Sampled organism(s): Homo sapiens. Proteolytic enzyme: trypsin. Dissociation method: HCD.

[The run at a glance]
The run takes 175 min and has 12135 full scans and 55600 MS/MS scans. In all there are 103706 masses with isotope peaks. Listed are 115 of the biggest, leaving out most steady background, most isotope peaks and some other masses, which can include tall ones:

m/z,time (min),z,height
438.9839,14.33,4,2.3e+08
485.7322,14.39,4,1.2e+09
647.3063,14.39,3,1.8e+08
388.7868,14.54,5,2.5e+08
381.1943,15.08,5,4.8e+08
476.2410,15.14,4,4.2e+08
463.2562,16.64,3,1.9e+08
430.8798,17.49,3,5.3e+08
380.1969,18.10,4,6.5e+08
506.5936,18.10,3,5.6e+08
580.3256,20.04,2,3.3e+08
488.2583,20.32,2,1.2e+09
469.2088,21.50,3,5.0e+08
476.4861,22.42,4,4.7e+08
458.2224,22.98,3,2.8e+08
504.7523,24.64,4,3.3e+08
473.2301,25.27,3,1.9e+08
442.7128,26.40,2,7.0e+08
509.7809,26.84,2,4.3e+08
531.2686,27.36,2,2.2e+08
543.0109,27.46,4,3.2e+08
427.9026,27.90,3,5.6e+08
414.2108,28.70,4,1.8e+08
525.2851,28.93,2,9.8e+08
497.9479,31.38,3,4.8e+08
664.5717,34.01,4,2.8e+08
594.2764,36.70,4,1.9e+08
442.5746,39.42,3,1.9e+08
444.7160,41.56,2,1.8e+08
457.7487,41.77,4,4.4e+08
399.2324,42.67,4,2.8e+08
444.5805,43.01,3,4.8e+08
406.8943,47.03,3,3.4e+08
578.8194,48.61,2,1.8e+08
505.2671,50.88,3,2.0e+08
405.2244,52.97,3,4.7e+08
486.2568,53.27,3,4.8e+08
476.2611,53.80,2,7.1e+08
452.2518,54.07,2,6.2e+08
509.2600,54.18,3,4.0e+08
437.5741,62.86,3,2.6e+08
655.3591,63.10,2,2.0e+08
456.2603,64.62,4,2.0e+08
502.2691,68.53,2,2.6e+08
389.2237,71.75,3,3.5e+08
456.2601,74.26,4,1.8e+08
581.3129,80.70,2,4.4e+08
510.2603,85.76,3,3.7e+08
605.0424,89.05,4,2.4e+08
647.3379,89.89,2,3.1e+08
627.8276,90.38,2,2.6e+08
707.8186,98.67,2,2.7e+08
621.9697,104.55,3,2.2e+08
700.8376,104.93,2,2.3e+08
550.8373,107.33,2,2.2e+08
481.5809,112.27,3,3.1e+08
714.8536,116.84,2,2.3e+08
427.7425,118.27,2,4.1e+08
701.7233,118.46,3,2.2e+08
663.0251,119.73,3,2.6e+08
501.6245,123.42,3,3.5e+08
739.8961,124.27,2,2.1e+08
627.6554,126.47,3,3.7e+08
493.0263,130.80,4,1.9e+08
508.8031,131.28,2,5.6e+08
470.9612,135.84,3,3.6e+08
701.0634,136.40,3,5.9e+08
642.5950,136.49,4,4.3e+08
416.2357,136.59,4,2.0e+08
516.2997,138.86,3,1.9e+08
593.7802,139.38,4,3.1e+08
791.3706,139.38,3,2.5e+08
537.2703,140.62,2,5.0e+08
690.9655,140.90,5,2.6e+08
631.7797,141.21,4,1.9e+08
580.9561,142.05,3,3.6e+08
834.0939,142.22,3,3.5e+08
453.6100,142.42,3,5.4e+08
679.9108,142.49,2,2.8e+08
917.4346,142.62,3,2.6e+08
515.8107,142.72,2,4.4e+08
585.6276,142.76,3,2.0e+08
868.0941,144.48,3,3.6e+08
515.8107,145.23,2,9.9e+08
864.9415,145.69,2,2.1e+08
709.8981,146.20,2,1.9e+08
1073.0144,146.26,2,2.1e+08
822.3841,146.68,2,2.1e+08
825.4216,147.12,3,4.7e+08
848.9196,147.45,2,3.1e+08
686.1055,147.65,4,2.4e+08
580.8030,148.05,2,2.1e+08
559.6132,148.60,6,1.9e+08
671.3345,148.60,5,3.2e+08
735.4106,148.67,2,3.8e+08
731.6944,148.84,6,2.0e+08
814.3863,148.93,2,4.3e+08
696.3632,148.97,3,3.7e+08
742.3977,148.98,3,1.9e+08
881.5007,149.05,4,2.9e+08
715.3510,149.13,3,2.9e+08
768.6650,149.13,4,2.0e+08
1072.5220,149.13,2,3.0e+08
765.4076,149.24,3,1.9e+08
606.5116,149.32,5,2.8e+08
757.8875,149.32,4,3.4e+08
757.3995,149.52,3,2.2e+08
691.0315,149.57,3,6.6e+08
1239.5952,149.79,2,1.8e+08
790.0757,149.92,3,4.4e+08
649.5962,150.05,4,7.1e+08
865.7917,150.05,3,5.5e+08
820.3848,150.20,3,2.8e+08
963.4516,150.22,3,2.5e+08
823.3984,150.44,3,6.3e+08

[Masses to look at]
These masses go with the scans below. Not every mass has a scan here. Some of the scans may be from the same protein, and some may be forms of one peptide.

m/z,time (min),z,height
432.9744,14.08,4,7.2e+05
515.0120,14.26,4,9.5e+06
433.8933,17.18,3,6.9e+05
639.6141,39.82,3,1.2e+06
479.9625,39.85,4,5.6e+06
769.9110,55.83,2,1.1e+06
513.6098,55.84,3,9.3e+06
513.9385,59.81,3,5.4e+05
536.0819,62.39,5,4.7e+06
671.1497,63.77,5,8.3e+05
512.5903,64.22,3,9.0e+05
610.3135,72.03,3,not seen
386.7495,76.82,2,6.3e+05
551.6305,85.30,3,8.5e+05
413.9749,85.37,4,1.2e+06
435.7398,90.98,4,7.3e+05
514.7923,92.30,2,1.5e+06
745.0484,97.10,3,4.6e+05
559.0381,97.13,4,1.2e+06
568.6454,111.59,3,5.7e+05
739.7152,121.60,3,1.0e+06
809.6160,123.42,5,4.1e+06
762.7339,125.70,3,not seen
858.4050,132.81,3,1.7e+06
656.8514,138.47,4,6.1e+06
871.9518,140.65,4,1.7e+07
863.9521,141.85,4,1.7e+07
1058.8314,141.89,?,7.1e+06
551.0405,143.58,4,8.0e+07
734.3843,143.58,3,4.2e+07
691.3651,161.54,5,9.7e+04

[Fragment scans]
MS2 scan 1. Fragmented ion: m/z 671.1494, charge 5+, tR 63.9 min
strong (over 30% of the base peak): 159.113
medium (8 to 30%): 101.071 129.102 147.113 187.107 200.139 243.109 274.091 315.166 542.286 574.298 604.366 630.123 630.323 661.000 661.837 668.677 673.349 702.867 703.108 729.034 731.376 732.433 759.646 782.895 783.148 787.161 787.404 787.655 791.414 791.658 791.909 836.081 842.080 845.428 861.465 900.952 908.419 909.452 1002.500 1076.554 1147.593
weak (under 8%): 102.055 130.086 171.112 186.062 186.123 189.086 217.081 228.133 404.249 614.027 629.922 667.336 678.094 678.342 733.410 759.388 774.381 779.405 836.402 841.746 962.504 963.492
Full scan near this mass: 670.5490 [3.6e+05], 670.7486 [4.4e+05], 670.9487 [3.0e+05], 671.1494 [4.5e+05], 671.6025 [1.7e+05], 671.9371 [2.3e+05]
ID: no confident match

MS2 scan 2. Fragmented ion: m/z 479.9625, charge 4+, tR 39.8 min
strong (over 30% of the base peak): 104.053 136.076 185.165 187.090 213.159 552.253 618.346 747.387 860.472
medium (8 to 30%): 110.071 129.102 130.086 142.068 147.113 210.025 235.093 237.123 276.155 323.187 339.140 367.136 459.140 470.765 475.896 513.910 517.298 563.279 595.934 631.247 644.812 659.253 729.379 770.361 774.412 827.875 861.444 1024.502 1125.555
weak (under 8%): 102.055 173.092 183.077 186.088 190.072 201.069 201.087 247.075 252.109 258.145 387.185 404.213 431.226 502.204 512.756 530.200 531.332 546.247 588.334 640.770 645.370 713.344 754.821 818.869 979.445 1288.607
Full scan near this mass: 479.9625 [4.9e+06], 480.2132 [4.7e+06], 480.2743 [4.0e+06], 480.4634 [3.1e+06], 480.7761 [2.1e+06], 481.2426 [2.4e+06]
ID: MMN(+0.98)GGHYTYSENRVEK
Certainty: 98%
Source protein: Parkinson disease protein 7 (PARK7, Q99497)
Annotation: Imm-M at 104.053, Imm-Y at 136.076, y14^3 at 552.253, y1-18 at 129.102, a2 at 235.093, y14^2 at 827.875, Imm-H at 110.071, y1 at 147.113, y13^3 at 513.910, y7 at 861.444, y1-17 at 130.086, y10^2 at 644.812, internal-N(+0.98)GGH at 367.136, y11^3 at 475.896, y13^2 at 770.361, y15^3 at 595.934, y5^2 at 323.187, y9^2 at 563.279, y9 at 1125.555, y8 at 1024.502, y2 at 276.155, y6 at 774.412, internal-GGH at 252.109, y10 at 1288.607, y2-18 at 258.145, y14-18^2 at 818.869, Imm-E at 102.055, internal-MN(+0.98) at 247.075, y8^2 at 512.756, y5 at 645.370, y4 at 531.332, y11^2 at 713.344, y7^2 at 431.226

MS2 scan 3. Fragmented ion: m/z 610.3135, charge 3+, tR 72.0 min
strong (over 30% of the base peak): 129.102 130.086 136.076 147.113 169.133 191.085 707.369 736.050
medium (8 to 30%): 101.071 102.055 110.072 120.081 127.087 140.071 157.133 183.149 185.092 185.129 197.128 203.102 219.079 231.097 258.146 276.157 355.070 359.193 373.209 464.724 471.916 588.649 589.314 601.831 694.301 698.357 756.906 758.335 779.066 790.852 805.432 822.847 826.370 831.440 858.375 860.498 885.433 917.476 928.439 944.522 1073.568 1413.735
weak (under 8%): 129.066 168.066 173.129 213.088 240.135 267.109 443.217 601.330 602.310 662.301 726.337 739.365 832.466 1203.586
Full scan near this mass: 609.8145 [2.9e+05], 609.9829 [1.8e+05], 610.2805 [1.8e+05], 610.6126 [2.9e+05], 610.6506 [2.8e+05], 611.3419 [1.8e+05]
ID: not identified

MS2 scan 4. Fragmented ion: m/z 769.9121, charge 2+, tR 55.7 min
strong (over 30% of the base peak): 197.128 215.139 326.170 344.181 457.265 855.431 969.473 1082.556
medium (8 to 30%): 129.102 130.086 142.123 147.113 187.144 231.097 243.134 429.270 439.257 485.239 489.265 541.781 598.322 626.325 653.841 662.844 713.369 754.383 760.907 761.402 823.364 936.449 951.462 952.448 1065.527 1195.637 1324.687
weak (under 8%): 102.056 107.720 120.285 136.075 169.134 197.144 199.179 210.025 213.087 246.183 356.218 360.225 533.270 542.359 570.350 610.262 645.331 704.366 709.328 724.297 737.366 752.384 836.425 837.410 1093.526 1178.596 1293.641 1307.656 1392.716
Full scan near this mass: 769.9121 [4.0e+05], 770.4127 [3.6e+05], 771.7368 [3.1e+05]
ID: LTEIINTQHENVK
Certainty: 99%
Source protein: Glycerol-3-phosphate dehydrogenase [NAD(+)], cytoplasmic (GPD1, P21695)
Annotation: y8 at 969.473, y9 at 1082.556, b3 at 344.181, b3-18 at 326.170, b2-18 at 197.128, b2 at 215.139, b4 at 457.265, y7 at 855.431, y5 at 626.325, a2 at 187.144, y10 at 1195.637, y1 at 147.113, a4 at 429.270, y11 at 1324.687, y12^2 at 713.369, y11^2 at 662.844, internal-TE at 231.097, y1-18 at 129.102, y9^2 at 541.781, y8-17 at 952.448, y9-17 at 1065.527, y10^2 at 598.322, precursor-17^2 at 761.402, y4 at 489.265, y11-18^2 at 653.841, internal-EI at 243.134, y6 at 754.383, y8^2 at 485.239, y8-18 at 951.462, y1-17 at 130.086, b4-18 at 439.257, precursor-18^2 at 760.907, Imm-E at 102.056, b11 at 1293.641, y2 at 246.183, y3 at 360.225, internal-EII at 356.218, internal-TE-18 at 213.087, b5 at 570.350, y12-18^2 at 704.366, y9-17^2 at 533.270, y11-17 at 1307.656, b12 at 1392.716

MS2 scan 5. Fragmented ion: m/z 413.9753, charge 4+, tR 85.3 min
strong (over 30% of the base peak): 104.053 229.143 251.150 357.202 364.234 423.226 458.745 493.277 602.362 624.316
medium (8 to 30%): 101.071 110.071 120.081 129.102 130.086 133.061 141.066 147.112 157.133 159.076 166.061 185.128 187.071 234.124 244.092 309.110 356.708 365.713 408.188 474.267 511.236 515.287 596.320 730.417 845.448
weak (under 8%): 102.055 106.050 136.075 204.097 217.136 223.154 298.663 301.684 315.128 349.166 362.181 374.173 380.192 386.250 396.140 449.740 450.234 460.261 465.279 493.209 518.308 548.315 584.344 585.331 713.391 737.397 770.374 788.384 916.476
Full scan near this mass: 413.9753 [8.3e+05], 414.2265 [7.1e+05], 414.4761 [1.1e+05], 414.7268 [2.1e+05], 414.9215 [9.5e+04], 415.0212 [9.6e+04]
ID: LHLEMLADQPRTTK
Certainty: 99%
Source protein: Protein arginine N-methyltransferase 2 (PRMT2, P55345)
Annotation: y8^2 at 458.745, b4 at 493.277, y5 at 602.362, b2 at 251.150, b5 at 624.316, y6-17^2 at 357.202, Imm-M at 104.053, b3 at 364.234, y7^2 at 423.226, y1-18 at 129.102, y9^2 at 515.287, Imm-H at 110.071, y1 at 147.112, y6-18^2 at 356.708, y6^2 at 365.713, Imm-Q at 101.071, y1-17 at 130.086, y6 at 730.417, y7 at 845.448, internal-DQ at 244.092, internal-AD at 187.071, internal-HLEM at 511.236, internal-AD-28 at 159.076, internal-LA at 185.128, internal-LA-28 at 157.133, a5 at 596.320, y6-17 at 713.391, Imm-E at 102.055, internal-HLE at 380.192, y8-18^2 at 449.740, y5-17 at 585.331, y8-17^2 at 450.234, y8 at 916.476, a4 at 465.279, a2 at 223.154, y5^2 at 301.684, b6 at 737.397, internal-ADQ at 315.128, internal-HLE-18 at 362.181, internal-LEM at 374.173

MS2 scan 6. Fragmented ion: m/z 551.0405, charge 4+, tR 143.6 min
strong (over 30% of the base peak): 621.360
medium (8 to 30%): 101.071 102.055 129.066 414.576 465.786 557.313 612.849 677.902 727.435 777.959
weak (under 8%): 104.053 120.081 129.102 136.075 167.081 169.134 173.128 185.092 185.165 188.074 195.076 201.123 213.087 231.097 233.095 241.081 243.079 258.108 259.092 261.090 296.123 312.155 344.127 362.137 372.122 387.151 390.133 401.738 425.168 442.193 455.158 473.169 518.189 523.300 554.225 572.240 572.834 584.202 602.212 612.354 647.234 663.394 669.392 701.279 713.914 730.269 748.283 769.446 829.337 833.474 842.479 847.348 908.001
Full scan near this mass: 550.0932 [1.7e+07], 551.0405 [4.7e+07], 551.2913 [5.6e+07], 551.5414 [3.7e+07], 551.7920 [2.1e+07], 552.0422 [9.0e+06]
ID: GAEEMETVIPVDVMRRAGIK
Certainty: 99%
Source protein: Parkinson disease protein 7 (PARK7, Q99497)
Annotation: y11^2 at 621.360, y12^2 at 677.902, y14^2 at 777.959, b2 at 129.066, a2 at 101.071, y13^2 at 727.435, y11^3 at 414.576, y11-17^2 at 612.849, y8^2 at 465.786, Imm-E at 102.055, y15^2 at 842.479, internal-EE at 259.092, internal-EM at 261.090, Imm-M at 104.053, internal-EM-28 at 233.095, y10^2 at 572.834, b3 at 258.108, internal-EE-18 at 241.081, internal-ET at 231.097, b7-18 at 730.269, internal-ET-18 at 213.087, b8-18 at 829.337, internal-EEM-18 at 372.122, y15-18^2 at 833.474, internal-TV-28 at 173.128, b4 at 387.151, y11-18^2 at 612.354, internal-PVD at 312.155, internal-MET-18 at 344.127, internal-TV at 201.123, y9^2 at 523.300, y16^2 at 908.001, b7 at 748.283, internal-EM-18 at 243.079, y12-17^2 at 669.392, y14-17^2 at 769.446, internal-MET at 362.137, internal-EEM at 390.133, b5 at 518.189, y1-18 at 129.102, b6 at 647.234, b8 at 847.348

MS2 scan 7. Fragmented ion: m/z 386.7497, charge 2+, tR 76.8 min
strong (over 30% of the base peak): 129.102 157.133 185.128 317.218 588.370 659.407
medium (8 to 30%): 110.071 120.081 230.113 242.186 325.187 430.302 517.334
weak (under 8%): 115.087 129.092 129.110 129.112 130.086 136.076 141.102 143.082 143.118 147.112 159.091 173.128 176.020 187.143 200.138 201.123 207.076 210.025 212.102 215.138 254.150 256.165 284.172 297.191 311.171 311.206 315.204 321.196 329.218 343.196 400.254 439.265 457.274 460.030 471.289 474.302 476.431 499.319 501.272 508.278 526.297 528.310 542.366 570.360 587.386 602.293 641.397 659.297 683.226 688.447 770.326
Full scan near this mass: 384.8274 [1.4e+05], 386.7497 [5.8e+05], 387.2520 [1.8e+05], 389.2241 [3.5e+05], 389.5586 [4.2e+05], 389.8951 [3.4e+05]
ID: IAASLKGI
Certainty: 99%
Source protein: Ganglioside GM2 activator (GM2A, P17900)
Annotation: a2 at 157.133, b2 at 185.128, y7 at 659.407, y6 at 588.370, y3 at 317.218, internal-LK at 242.186, y5 at 517.334, b4-18 at 325.187, internal-AAS at 230.113, y4 at 430.302, b4 at 343.196, a4 at 315.204, b7 at 641.397, internal-ASLK at 400.254, internal-SL-28 at 173.128, internal-SLK at 329.218, b3 at 256.165, internal-AAS-18 at 212.102, y6-18 at 570.360, internal-SL at 201.123, internal-AA at 143.082, y5-18 at 499.319, internal-AA-28 at 115.087, internal-SLK-18 at 311.206

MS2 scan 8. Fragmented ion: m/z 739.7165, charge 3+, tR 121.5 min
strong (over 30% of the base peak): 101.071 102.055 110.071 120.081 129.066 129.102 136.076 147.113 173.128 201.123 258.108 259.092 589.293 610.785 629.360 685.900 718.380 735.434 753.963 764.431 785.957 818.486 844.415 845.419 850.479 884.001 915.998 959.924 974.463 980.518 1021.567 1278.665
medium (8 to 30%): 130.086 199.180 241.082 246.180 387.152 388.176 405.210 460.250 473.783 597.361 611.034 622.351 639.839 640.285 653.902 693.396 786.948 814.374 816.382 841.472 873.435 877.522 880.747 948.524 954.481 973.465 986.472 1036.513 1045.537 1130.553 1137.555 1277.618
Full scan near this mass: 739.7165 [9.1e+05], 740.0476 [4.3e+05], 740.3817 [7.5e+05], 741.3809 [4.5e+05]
Against scan 6, this peptide measures about 15.99 Da heavier. Shared peaks include that scan's b2, b3 and b4. Shifted by that mass, divided by the ion's charge: that scan's y8^2 to 473.783, y11^2 to 629.360, y12^2 to 685.900, y13^2 to 735.434, y14^2 to 785.957.
ID: GAEEMETVIPVDVM(+15.99)RRAGIK
Certainty: 99%
Source protein: Parkinson disease protein 7 (PARK7, Q99497)
Annotation: y14^2 at 785.957, y15^2 at 850.479, y16^2 at 915.998, precursor-64^3 at 718.380, y11^2 at 629.360, b2 at 129.066, y13^2 at 735.434, y1-18 at 129.102, a2 at 101.071, y17^2 at 980.518, y12^2 at 685.900, y1 at 147.113, y16-64^2 at 884.001, y14-64^2 at 753.963, b3 at 258.108, Imm-E at 102.055, y1-17 at 130.086, b4 at 387.152, y8^2 at 473.783, y12-64^2 at 653.902, y17-64^2 at 948.524, y15-18^2 at 841.472, y11-64^2 at 597.361
Probable second peptide in the scan: TVEGAGSIAAATGFVK/2 at m/z 739.90, with b2 at 201.123, y2 at 246.180, y6 at 622.351, y7 at 693.396, y8 at 764.431, y11 at 1021.567, y14 at 1278.665

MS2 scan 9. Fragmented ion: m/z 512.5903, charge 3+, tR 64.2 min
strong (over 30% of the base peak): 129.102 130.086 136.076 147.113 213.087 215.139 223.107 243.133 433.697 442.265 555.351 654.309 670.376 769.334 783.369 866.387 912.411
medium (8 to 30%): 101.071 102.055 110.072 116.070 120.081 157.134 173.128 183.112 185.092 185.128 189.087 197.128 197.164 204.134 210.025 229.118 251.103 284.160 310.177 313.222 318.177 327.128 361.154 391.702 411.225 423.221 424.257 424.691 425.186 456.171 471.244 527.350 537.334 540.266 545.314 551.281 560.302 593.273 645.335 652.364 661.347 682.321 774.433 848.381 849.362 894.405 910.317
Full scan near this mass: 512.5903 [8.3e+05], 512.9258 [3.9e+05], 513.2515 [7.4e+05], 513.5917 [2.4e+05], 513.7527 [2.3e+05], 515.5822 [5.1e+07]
ID: KALELDPDNETYK
Certainty: 99%
Source protein: Small glutamine-rich tetratricopeptide repeat-containing protein alpha (SGTA, O43765)
Annotation: y7^2 at 433.697, y1-18 at 129.102, y7 at 866.387, b6 at 670.376, y1 at 147.113, b4 at 442.265, internal-LE-28 at 215.139, y6 at 769.334, Imm-Y at 136.076, y1-17 at 130.086, b5 at 555.351, y5 at 654.309, internal-LE at 243.133, internal-DP at 213.087, y2 at 310.177, internal-DP-28 at 185.092, b4-18 at 424.257, y3 at 411.225, b3 at 313.222, Imm-E at 102.055, internal-LD at 229.118, internal-AL at 185.128, b5-18 at 537.334, internal-PDN at 327.128, y7-17^2 at 425.186, b6-18 at 652.364, b2-17 at 183.112, y4 at 540.266, y7-17 at 849.362, y7-18^2 at 424.691, internal-AL-28 at 157.134, y7-18 at 848.381, internal-PDNE at 456.171, internal-LELD at 471.244

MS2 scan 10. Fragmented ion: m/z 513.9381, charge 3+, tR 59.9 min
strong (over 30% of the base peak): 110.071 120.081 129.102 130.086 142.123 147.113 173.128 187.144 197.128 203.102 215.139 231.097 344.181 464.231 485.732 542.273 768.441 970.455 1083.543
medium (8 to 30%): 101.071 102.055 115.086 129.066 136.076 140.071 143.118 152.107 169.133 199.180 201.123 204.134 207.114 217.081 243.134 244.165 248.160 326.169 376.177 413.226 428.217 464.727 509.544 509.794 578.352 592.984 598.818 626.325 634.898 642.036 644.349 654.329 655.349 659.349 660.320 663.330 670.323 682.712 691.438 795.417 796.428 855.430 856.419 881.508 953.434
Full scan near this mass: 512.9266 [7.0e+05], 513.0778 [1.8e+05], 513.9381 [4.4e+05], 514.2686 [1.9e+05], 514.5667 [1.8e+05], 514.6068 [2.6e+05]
Compared with scan 4, this peptide measures about 0.98 Da heavier. Shared peaks include that scan's b2, b3, y1, y5 and y7. Moved by the same mass, divided by the ion's charge: scan 4's y8 to 970.455, y8^2 to 485.732, y9 to 1083.543, y9^2 to 542.273, y10^2 to 598.818.
ID: LTEIIN(+0.98)TQHENVK
Certainty: 95%
Source protein: Glycerol-3-phosphate dehydrogenase [NAD(+)], cytoplasmic (GPD1, P21695)
Annotation: y1-18 at 129.102, y8 at 970.455, internal-TE at 231.097, b2 at 215.139, Imm-H at 110.071, y1 at 147.113, internal-TE-28 at 203.102, a2 at 187.144, y9^2 at 542.273, y1-17 at 130.086, y8^2 at 485.732, y9 at 1083.543, b2-18 at 197.128, b3 at 344.181, internal-EI at 243.134, y10^2 at 598.818, Imm-E at 102.055, Imm-Q at 101.071, y7 at 855.430, y5 at 626.325, y7^2 at 428.217, y11-18^2 at 654.329, internal-N(+0.98)T at 217.081, b3-18 at 326.169, y8-17 at 953.434

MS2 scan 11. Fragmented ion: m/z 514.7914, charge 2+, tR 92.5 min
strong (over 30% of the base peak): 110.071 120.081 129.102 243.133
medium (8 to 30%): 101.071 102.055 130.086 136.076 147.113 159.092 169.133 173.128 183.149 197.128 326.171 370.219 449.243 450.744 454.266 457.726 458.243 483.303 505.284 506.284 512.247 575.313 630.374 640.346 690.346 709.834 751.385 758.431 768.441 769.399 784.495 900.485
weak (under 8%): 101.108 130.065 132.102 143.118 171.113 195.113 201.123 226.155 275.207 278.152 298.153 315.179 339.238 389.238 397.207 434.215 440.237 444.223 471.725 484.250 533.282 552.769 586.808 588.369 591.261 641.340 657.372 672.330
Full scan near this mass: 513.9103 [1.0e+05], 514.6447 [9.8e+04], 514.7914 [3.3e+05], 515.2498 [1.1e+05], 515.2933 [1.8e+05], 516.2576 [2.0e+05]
ID: KPIDWKEL
Certainty: 99%
Source protein: Uracil-DNA glycosylase (UNG, P13051)
Annotation: y2-18 at 243.133, b5 at 640.346, y7 at 900.485, Imm-E at 102.055, y7^2 at 450.744, precursor-17^2 at 506.284, internal-PID at 326.171, internal-PIDW at 512.247, b6 at 768.441, b7^2 at 449.243, b4 at 454.266, y5 at 690.346, Imm-W at 159.092, y4 at 575.313, y3 at 389.238, y5-18 at 672.330, b2 at 226.155, y1 at 132.102, a1 at 101.108, b7-18^2 at 440.237, b3 at 339.238, internal-WKE at 444.223

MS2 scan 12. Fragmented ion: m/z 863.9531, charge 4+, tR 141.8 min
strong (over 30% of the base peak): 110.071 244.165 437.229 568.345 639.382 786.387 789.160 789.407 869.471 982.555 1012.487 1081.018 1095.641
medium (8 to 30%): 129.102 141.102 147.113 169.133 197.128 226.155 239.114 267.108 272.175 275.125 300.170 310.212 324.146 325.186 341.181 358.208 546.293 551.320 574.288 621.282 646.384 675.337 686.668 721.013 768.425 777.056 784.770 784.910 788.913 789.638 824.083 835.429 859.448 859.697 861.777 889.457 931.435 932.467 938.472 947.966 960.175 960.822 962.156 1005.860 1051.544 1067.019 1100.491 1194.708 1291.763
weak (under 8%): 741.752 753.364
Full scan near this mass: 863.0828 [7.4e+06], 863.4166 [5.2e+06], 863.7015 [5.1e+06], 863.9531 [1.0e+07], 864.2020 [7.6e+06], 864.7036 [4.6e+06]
ID: IWHHTFYNELRVAPEEHPTLLTEAPLNPK
Certainty: 90%
Source protein: Actin, alpha cardiac muscle 1 (ACTC1, P68032) (or a close relative)
Annotation: Imm-H at 110.071, y2 at 244.165, b3 at 437.229, y8 at 869.471, y10 at 1095.641, y9 at 982.555, y27^4 at 789.160, y5 at 568.345, y27^4 iso1 at 789.407, y6 at 639.382, internal-PLN at 325.186, y7 at 768.425, internal-HH at 275.125, y3 at 358.208, precursor-18^4 at 859.448, y2-18 at 226.155, precursor-17^4 at 859.697, b4 at 574.288, y1-18 at 129.102, y3-17 at 341.181, a4 at 546.293, a2 at 272.175, y1 at 147.113, internal-WH at 324.146, y5-17 at 551.320, b2 at 300.170, internal-HT at 239.114, b5 at 675.337, b15-18^2 at 938.472, internal-EH at 267.108

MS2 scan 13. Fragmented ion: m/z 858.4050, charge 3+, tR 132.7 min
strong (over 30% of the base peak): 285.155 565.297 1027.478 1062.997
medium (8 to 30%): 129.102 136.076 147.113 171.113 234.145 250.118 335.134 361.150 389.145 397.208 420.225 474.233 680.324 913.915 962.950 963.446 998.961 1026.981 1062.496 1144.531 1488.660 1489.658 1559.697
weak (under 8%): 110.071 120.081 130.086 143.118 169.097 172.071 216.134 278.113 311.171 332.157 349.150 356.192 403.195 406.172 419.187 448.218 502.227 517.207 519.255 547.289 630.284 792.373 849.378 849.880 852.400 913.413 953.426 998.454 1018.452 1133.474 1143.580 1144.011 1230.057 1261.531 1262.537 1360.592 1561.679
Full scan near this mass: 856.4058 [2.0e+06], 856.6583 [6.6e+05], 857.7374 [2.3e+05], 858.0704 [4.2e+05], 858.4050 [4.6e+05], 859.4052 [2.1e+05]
ID: LGNYAGAVQDC(+57.02)ERAIC(+57.02)IDPAYSK isolated at M+2
Certainty: 95%
Source protein: Small glutamine-rich tetratricopeptide repeat-containing protein alpha (SGTA, O43765)
Annotation: y5 at 565.297, y18^2 iso1 at 1027.478, y19^2 iso1 at 1062.997, b3 at 285.155, y19^2 at 1062.496, y18^2 at 1026.981, b14-17 iso1 at 1489.658, Imm-Y at 136.076, b14-17 at 1488.660, y16^2 iso1 at 963.446, y2 at 234.145, a4 at 420.225, internal-NY-28 at 250.118, y15^2 iso1 at 913.915, y3 at 397.208, internal-GNY at 335.134, b2 at 171.113, y1-18 at 129.102, y16^2 at 962.950, y1 at 147.113, y6 at 680.324, y14^2 iso1 at 849.880, b5 at 519.255, b5-17 at 502.227, internal-PA at 169.097, y15^2 at 913.413, internal-NY at 278.113, internal-GNYA at 406.172, b4 at 448.218, internal-PAY at 332.157, y14^2 at 849.378, b7-17 at 630.284, y5-18 at 547.289, y1-17 at 130.086, internal-GAVQ at 356.192, a2 at 143.118, y2-18 at 216.134, internal-GN at 172.071, internal-NYA at 349.150

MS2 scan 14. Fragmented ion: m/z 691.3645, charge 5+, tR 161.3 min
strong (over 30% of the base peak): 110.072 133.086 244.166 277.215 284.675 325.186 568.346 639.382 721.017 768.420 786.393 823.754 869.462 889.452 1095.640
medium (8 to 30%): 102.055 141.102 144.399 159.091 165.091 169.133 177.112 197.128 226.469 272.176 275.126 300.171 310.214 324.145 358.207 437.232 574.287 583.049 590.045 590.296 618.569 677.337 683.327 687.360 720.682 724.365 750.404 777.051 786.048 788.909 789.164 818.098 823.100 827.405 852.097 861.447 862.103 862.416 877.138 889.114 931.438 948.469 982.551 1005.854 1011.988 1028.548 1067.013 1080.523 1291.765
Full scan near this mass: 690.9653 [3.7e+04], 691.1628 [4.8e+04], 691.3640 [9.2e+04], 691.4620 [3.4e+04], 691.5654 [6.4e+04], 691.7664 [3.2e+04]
Same neutral mass as scan 12, at another charge, but 19 min later. Shared peaks include that scan's y2, y3, y5, y6, y7, y8, y9 and y10.
ID: IWHHTFYNELRVAPEEHPTLLTEAPLNPK
Certainty: 90%
Source protein: Actin, alpha cardiac muscle 1 (ACTC1, P68032) (or a close relative)
Annotation: y5 at 568.346, Imm-H at 110.072, y8 at 869.462, y6 at 639.382, y2 at 244.166, y5^2 at 284.675, y10 at 1095.640, internal-PLN at 325.186, y7 at 768.420, internal-WH at 324.145, b21^3 at 862.103, y9 at 982.551, b17^2 at 1080.523, b3 at 437.232, b16^2 at 1011.988, a2 at 272.176, Imm-E at 102.055, Imm-W at 159.091, b2 at 300.171, y3 at 358.207, internal-HH at 275.126, y7-18 at 750.404, b17^3 at 720.682, b4 at 574.287

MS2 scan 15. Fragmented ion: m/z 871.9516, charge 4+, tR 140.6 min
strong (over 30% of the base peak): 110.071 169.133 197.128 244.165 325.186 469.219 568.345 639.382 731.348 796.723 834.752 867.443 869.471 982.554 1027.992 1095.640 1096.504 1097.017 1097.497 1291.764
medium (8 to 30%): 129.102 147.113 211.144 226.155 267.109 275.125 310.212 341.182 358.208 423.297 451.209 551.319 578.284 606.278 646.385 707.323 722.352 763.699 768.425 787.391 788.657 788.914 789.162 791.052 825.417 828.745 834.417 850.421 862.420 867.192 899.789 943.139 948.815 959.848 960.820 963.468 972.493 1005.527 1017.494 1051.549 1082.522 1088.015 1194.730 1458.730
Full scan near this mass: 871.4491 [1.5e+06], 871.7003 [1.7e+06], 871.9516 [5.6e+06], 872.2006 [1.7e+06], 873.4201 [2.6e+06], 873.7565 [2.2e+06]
Compared with scan 14, the neutral mass is about 31.99 Da heavier. Shared peaks include scan 14's y2, y3, y5, y6, y7, y8, y9 and y10. Moved by the same mass, divided by the ion's charge: that scan's b3 to 469.219, b4 to 606.278, b16^2 to 1027.992, b17^3 to 731.348.
ID: IW(+31.99)HHTFYNELRVAPEEHPTLLTEAPLNPK
Certainty: 85%
Source protein: Actin, alpha cardiac muscle 1 (ACTC1, P68032) (or a close relative)
Annotation: Imm-H at 110.071, y2 at 244.165, y8 at 869.471, y9 at 982.554, y10 at 1095.640, y5 at 568.345, b16^2 at 1027.992, b3 at 469.219, b17^3 at 731.348, y6 at 639.382, internal-PLN at 325.186, precursor-18^4 at 867.443, y7 at 768.425, y3 at 358.208, b15^2 at 963.468, y2-18 at 226.155, b4 at 606.278, y27^4 at 789.162, y1-18 at 129.102, y3-17 at 341.182, b13^2 at 850.421, y1 at 147.113, a4 at 578.284, b17-17^2 at 1088.015, y5-17 at 551.319, b3-18 at 451.209, b18^3 at 763.699, b5 at 707.323, internal-HH at 275.125, internal-EH at 267.109, internal-PL at 211.144

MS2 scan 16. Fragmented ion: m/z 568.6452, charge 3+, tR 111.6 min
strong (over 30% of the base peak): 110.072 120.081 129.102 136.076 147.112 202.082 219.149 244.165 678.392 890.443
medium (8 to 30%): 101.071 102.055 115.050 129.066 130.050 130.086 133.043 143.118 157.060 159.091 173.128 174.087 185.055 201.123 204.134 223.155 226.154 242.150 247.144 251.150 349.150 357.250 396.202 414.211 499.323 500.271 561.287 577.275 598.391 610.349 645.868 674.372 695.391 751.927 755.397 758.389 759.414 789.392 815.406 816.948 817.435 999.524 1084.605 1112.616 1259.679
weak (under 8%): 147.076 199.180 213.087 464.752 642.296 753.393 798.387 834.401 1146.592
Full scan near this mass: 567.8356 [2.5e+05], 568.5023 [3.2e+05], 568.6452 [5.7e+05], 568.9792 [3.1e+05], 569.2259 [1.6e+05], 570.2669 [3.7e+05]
ID: SNFPARAAYQVAALPK
Certainty: 99%
Source protein: 2-iminobutanoate/2-iminopropanoate deaminase (RIDA, P52758)
Annotation: Imm-F at 120.081, y2 at 244.165, b2 at 202.082, y1-18 at 129.102, y13^2 at 678.392, Imm-Y at 136.076, y1 at 147.112, y1-17 at 130.086, y14^2 at 751.927, b2-17 at 185.055, y2-18 at 226.154, y5 at 499.323, y6 at 598.391, Imm-Q at 101.071, a2 at 174.087, b3 at 349.150, y3 at 357.250, internal-VAA at 242.150, b8-17 at 798.387

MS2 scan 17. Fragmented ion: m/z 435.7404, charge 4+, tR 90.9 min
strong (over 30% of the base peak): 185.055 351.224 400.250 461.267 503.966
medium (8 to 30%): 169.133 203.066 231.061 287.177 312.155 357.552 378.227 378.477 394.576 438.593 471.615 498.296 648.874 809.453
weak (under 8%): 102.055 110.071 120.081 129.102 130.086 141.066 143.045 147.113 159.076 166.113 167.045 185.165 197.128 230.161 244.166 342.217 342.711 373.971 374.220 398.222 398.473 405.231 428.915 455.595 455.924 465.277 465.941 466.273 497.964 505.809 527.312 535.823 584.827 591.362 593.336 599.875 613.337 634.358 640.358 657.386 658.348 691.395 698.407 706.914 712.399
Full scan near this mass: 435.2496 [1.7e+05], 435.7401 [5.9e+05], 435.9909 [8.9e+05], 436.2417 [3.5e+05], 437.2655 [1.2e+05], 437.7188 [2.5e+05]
ID: unidentified

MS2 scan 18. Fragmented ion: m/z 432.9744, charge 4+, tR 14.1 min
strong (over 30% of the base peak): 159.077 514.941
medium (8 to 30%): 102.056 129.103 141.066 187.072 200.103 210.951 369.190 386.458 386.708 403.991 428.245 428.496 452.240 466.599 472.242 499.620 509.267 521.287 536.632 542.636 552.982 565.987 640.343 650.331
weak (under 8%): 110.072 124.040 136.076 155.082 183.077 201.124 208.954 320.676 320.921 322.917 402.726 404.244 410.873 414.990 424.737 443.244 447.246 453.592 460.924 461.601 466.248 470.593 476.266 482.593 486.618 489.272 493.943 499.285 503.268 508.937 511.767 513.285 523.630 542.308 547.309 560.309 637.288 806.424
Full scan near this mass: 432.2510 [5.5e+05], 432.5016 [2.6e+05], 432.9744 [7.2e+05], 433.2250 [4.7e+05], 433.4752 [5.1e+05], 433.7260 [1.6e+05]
ID: GEPEREKPGVESMRK
Certainty: 90%
Source protein: Nck-associated protein 1 (NCKAP1, Q9Y2A7)
Annotation: y13^3 at 514.941, a2 at 159.077, b2 at 187.072, y13^4 at 386.458, y1-18 at 129.103, y13^4 iso1 at 386.708, y4 at 521.287, y8^2 at 452.240, internal-PEREK at 640.343, y5 at 650.331, Imm-E at 102.056, y7 at 806.424, y12^3 at 482.593

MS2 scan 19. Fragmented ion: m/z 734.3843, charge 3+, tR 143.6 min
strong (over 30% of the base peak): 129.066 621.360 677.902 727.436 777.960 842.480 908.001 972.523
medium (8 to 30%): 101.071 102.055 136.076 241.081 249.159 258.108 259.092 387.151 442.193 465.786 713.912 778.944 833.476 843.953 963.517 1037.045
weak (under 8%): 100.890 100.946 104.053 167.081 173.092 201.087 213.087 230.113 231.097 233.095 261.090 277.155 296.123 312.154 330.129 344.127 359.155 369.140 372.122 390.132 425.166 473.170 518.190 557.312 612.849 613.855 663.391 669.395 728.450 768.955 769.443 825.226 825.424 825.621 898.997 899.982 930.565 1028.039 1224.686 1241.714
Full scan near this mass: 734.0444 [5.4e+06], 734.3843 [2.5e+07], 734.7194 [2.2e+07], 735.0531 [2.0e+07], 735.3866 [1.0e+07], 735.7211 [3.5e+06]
The same neutral mass as scan 6, in a different charge state and at about the same time. Recurring here: scan 6's b5, y8^2, y11^2, y12^2, y13^2, y14^2, y15^2 and y16^2.
ID: GAEEMETVIPVDVMRRAGIK
Certainty: 99%
Source protein: Parkinson disease protein 7 (PARK7, Q99497)
Annotation: y15^2 at 842.480, y14^2 at 777.960, y16^2 at 908.001, y11^2 at 621.360, y12^2 at 677.902, y13^2 at 727.436, y17^2 at 972.523, b2 at 129.066, internal-EE at 259.092, b3 at 258.108, a2 at 101.071, y15-18^2 at 833.476, Imm-E at 102.055, b4 at 387.151, y8^2 at 465.786, y17-18^2 at 963.517, internal-EE-18 at 241.081, y18^2 at 1037.045, internal-EM at 261.090, y16-18^2 at 898.997, y8 at 930.565, y14-17^2 at 769.443, internal-EEM-18 at 372.122, y11-17 at 1224.686, y11-17^2 at 612.849, internal-ET at 231.097, a4 at 359.155, internal-EEM at 390.132, b5 at 518.190, Imm-M at 104.053, b4-18 at 369.140, internal-AE at 201.087, y11 at 1241.714, internal-ET-18 at 213.087, y14-18^2 at 768.955, internal-PVD at 312.154, internal-AE-28 at 173.092, internal-AEE at 330.129, a3 at 230.113, y12-17^2 at 669.395, internal-EM-28 at 233.095

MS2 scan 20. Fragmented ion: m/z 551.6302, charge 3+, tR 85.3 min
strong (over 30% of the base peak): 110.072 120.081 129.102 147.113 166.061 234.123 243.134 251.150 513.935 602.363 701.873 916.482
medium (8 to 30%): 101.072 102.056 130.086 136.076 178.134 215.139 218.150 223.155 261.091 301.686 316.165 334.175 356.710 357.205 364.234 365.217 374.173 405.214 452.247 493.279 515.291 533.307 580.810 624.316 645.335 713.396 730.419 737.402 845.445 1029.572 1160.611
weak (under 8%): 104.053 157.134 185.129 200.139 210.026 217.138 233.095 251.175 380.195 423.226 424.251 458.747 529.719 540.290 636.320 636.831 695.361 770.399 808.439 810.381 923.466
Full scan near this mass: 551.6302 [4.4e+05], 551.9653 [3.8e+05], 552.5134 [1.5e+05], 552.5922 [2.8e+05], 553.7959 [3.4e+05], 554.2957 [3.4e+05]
The same neutral mass as scan 5, in a different charge state and at about the same time. Shared peaks include scan 5's y5, y5^2, y6, y7, y7^2, y8, y8^2 and y9^2.
ID: LHLEMLADQPRTTK
Certainty: 99%
Source protein: Protein arginine N-methyltransferase 2 (PRMT2, P55345)
Annotation: b2 at 251.150, y5 at 602.363, Imm-H at 110.072, y13^3 at 513.935, y1-18 at 129.102, y1 at 147.113, y12^2 at 701.873, y8 at 916.482, internal-LE at 243.134, a2 at 223.155, b5 at 624.316, y7 at 845.445, y1-17 at 130.086, y6 at 730.419, b3 at 364.234, internal-LEM at 374.173, y10^2 at 580.810, internal-LE-28 at 215.139, b6 at 737.402, y9 at 1029.572, y6-17^2 at 357.205, y10 at 1160.611, y9^2 at 515.291, y6-17 at 713.396, b4 at 493.279, Imm-E at 102.056, y11^2 at 645.335, Imm-Q at 101.072, y6-18^2 at 356.710, y5^2 at 301.686, internal-EM at 261.091, y7^2 at 423.226, y8^2 at 458.747, internal-LA-28 at 157.134, b7 at 808.439, internal-LA at 185.129, b8 at 923.466, internal-HLE at 380.195, y13^2 at 770.399, y11-18^2 at 636.320, Imm-M at 104.053, internal-EM-28 at 233.095

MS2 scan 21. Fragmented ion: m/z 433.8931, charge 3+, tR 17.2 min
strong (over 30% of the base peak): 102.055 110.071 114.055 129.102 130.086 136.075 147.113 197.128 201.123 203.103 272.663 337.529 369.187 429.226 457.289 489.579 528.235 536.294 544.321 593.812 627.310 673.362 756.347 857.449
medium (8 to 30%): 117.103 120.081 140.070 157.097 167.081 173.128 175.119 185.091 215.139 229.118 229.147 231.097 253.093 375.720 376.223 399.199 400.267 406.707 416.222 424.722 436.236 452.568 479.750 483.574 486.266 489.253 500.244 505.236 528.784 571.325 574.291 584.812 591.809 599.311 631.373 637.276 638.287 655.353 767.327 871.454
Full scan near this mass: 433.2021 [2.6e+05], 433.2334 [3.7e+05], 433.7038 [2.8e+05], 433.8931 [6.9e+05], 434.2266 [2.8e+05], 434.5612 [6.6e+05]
ID: (+42.01)-AEREVESGPRK
Certainty: 99%
Source protein: Zinc finger MYM-type protein 4 (ZMYM4, Q5VZL5)
Annotation: y5 at 544.321, b4 at 528.235, Imm-E at 102.055, y1-18 at 129.102, b5 at 627.310, y1 at 147.113, y6 at 673.362, y10^2 at 593.812, y4 at 457.289, y5^2 at 272.663, b1 at 114.055, b6 at 756.347, y1-17 at 130.086, y3 at 400.267, a5 at 599.311, y10-18^2 at 584.812, a4 at 500.244, b3 at 399.199, y6-18 at 655.353, y4^2 at 229.147

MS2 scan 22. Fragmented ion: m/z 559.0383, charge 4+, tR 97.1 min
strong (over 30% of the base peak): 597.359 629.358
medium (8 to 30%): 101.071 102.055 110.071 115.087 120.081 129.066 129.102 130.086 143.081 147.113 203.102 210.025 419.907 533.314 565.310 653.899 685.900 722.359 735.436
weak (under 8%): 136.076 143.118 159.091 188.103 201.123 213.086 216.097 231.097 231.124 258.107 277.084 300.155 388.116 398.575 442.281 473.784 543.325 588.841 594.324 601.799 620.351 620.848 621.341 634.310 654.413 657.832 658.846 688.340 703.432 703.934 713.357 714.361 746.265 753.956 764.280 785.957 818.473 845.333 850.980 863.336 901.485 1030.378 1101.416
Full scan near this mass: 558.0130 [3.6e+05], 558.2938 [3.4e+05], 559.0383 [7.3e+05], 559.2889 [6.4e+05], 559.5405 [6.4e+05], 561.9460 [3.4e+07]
Relative to scan 8, the neutral mass is about 16.00 Da heavier. Recurring here: that scan's b2, b3, y1, y8^2, y11^2, y12^2, y13^2 and y14^2.
ID: GAEEM(+15.99)ETVIPVDVM(+15.99)RRAGIK
Certainty: 90%
Source protein: Parkinson disease protein 7 (PARK7, Q99497)
Annotation: y11^2 at 629.358, y11-64^2 at 597.359, y1-18 at 129.102, y12^2 at 685.900, a2 at 101.071, y1 at 147.113, b2 at 129.066, Imm-E at 102.055, y11^3 at 419.907, y1-17 at 130.086, y12-64^2 at 653.899, internal-ET-28 at 203.102, y13^2 at 735.436, b8-18 at 845.333, b7-18 at 746.265, b3 at 258.107, y8^2 at 473.784, y14^2 at 785.957, internal-TV at 201.123, internal-ET at 231.097, y11-17^2 at 620.848, b7 at 764.280, y14-64^2 at 753.956, y11-18^2 at 620.351, internal-EM(+15.99) at 277.084, b8 at 863.336, internal-PVDVM(+15.99)R at 714.361, y13-64^2 iso1 at 703.934, y13-64^2 at 703.432, internal-ET-18 at 213.086

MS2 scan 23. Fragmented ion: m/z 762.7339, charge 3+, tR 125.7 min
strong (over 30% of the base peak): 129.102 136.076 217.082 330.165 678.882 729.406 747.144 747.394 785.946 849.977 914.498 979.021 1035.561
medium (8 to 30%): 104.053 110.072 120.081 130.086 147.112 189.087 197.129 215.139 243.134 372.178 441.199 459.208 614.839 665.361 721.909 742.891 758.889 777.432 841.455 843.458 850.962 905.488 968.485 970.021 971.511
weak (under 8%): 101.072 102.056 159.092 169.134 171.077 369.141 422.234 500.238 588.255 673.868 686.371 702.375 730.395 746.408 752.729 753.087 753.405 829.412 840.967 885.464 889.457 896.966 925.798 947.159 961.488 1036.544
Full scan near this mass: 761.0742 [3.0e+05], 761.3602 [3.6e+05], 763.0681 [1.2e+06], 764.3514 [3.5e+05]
ID: SELEEQLTPVAEETRARLSK
Certainty: 90%
Source protein: Apolipoprotein E (APOE, P02649)
Annotation: y16^2 at 914.498, y14^2 at 785.946, y13^2 at 729.406, b2 at 217.082, y15^2 at 849.977, y17^2 at 979.021, y12^2 at 678.882, y18^2 at 1035.561, y1-18 at 129.102, b3 at 330.165, a2 at 189.087, internal-EL at 243.134, y1 at 147.112, y16-18^2 at 905.488, b4 at 459.208, internal-LT at 215.139, y14-17^2 at 777.432, internal-ELE at 372.178, y17-18^2 at 970.021, y1-17 at 130.086, b4-18 at 441.199, internal-PV at 197.129, Imm-Q at 101.072, Imm-E at 102.056, y15-18^2 at 840.967, internal-PV-28 at 169.134, b5 at 588.255, b17-18^2 at 961.488, internal-LEEQ at 500.238

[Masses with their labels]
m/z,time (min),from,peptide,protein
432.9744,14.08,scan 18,GEPEREKPGVESMRK,NCKAP1
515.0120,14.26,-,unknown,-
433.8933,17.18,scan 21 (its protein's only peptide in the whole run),(+42.01)-AEREVESGPRK,ZMYM4 (rests on one peptide)
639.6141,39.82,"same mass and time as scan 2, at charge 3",MMN(+0.98)GGHYTYSENRVEK,PARK7
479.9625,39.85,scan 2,MMN(+0.98)GGHYTYSENRVEK,PARK7
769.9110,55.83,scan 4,LTEIINTQHENVK,GPD1
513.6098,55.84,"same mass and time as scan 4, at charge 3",LTEIINTQHENVK,GPD1
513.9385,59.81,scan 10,LTEIIN(+0.98)TQHENVK,GPD1
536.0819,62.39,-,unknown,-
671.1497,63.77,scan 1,unknown,-
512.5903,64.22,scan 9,KALELDPDNETYK,SGTA
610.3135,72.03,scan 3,unknown,-
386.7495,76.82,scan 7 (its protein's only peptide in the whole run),IAASLKGI,GM2A (rests on one peptide)
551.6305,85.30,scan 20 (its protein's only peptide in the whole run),LHLEMLADQPRTTK,PRMT2 (rests on one peptide)
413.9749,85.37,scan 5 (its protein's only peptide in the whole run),LHLEMLADQPRTTK,PRMT2 (rests on one peptide)
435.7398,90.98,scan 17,unknown,-
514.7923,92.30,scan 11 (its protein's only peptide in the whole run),KPIDWKEL,UNG (rests on one peptide)
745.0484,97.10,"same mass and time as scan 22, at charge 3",GAEEM(+15.99)ETVIPVDVM(+15.99)RRAGIK,PARK7
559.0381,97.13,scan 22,GAEEM(+15.99)ETVIPVDVM(+15.99)RRAGIK,PARK7
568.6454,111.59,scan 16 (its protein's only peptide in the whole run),SNFPARAAYQVAALPK,RIDA (rests on one peptide)
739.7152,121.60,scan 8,GAEEMETVIPVDVM(+15.99)RRAGIK,PARK7
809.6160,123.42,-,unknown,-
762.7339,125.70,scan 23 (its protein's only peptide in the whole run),SELEEQLTPVAEETRARLSK,APOE (rests on one peptide)
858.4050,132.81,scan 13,LGNYAGAVQDC(+57.02)ERAIC(+57.02)IDPAYSK isolated at M+2,SGTA
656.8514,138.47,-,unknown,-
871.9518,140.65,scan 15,IW(+31.99)HHTFYNELRVAPEEHPTLLTEAPLNPK,ACTC1 (or a close relative)
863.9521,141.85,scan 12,IWHHTFYNELRVAPEEHPTLLTEAPLNPK,ACTC1 (or a close relative)
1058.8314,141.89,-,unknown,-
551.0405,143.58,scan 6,GAEEMETVIPVDVMRRAGIK,PARK7
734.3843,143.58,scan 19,GAEEMETVIPVDVMRRAGIK,PARK7
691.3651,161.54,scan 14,IWHHTFYNELRVAPEEHPTLLTEAPLNPK,ACTC1 (or a close relative)

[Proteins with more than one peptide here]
- Scans 2, 6, 8, 19 and 22: 2 peptides of Parkinson disease protein 7 (PARK7, Q99497). These scans cover residues 13-32 and 133-148 of its 189 residues.
- Scans 9 and 13: 2 peptides of Small glutamine-rich tetratricopeptide repeat-containing protein alpha (SGTA, O43765). These scans cover residues 138-160 and 184-196 of its 313 residues.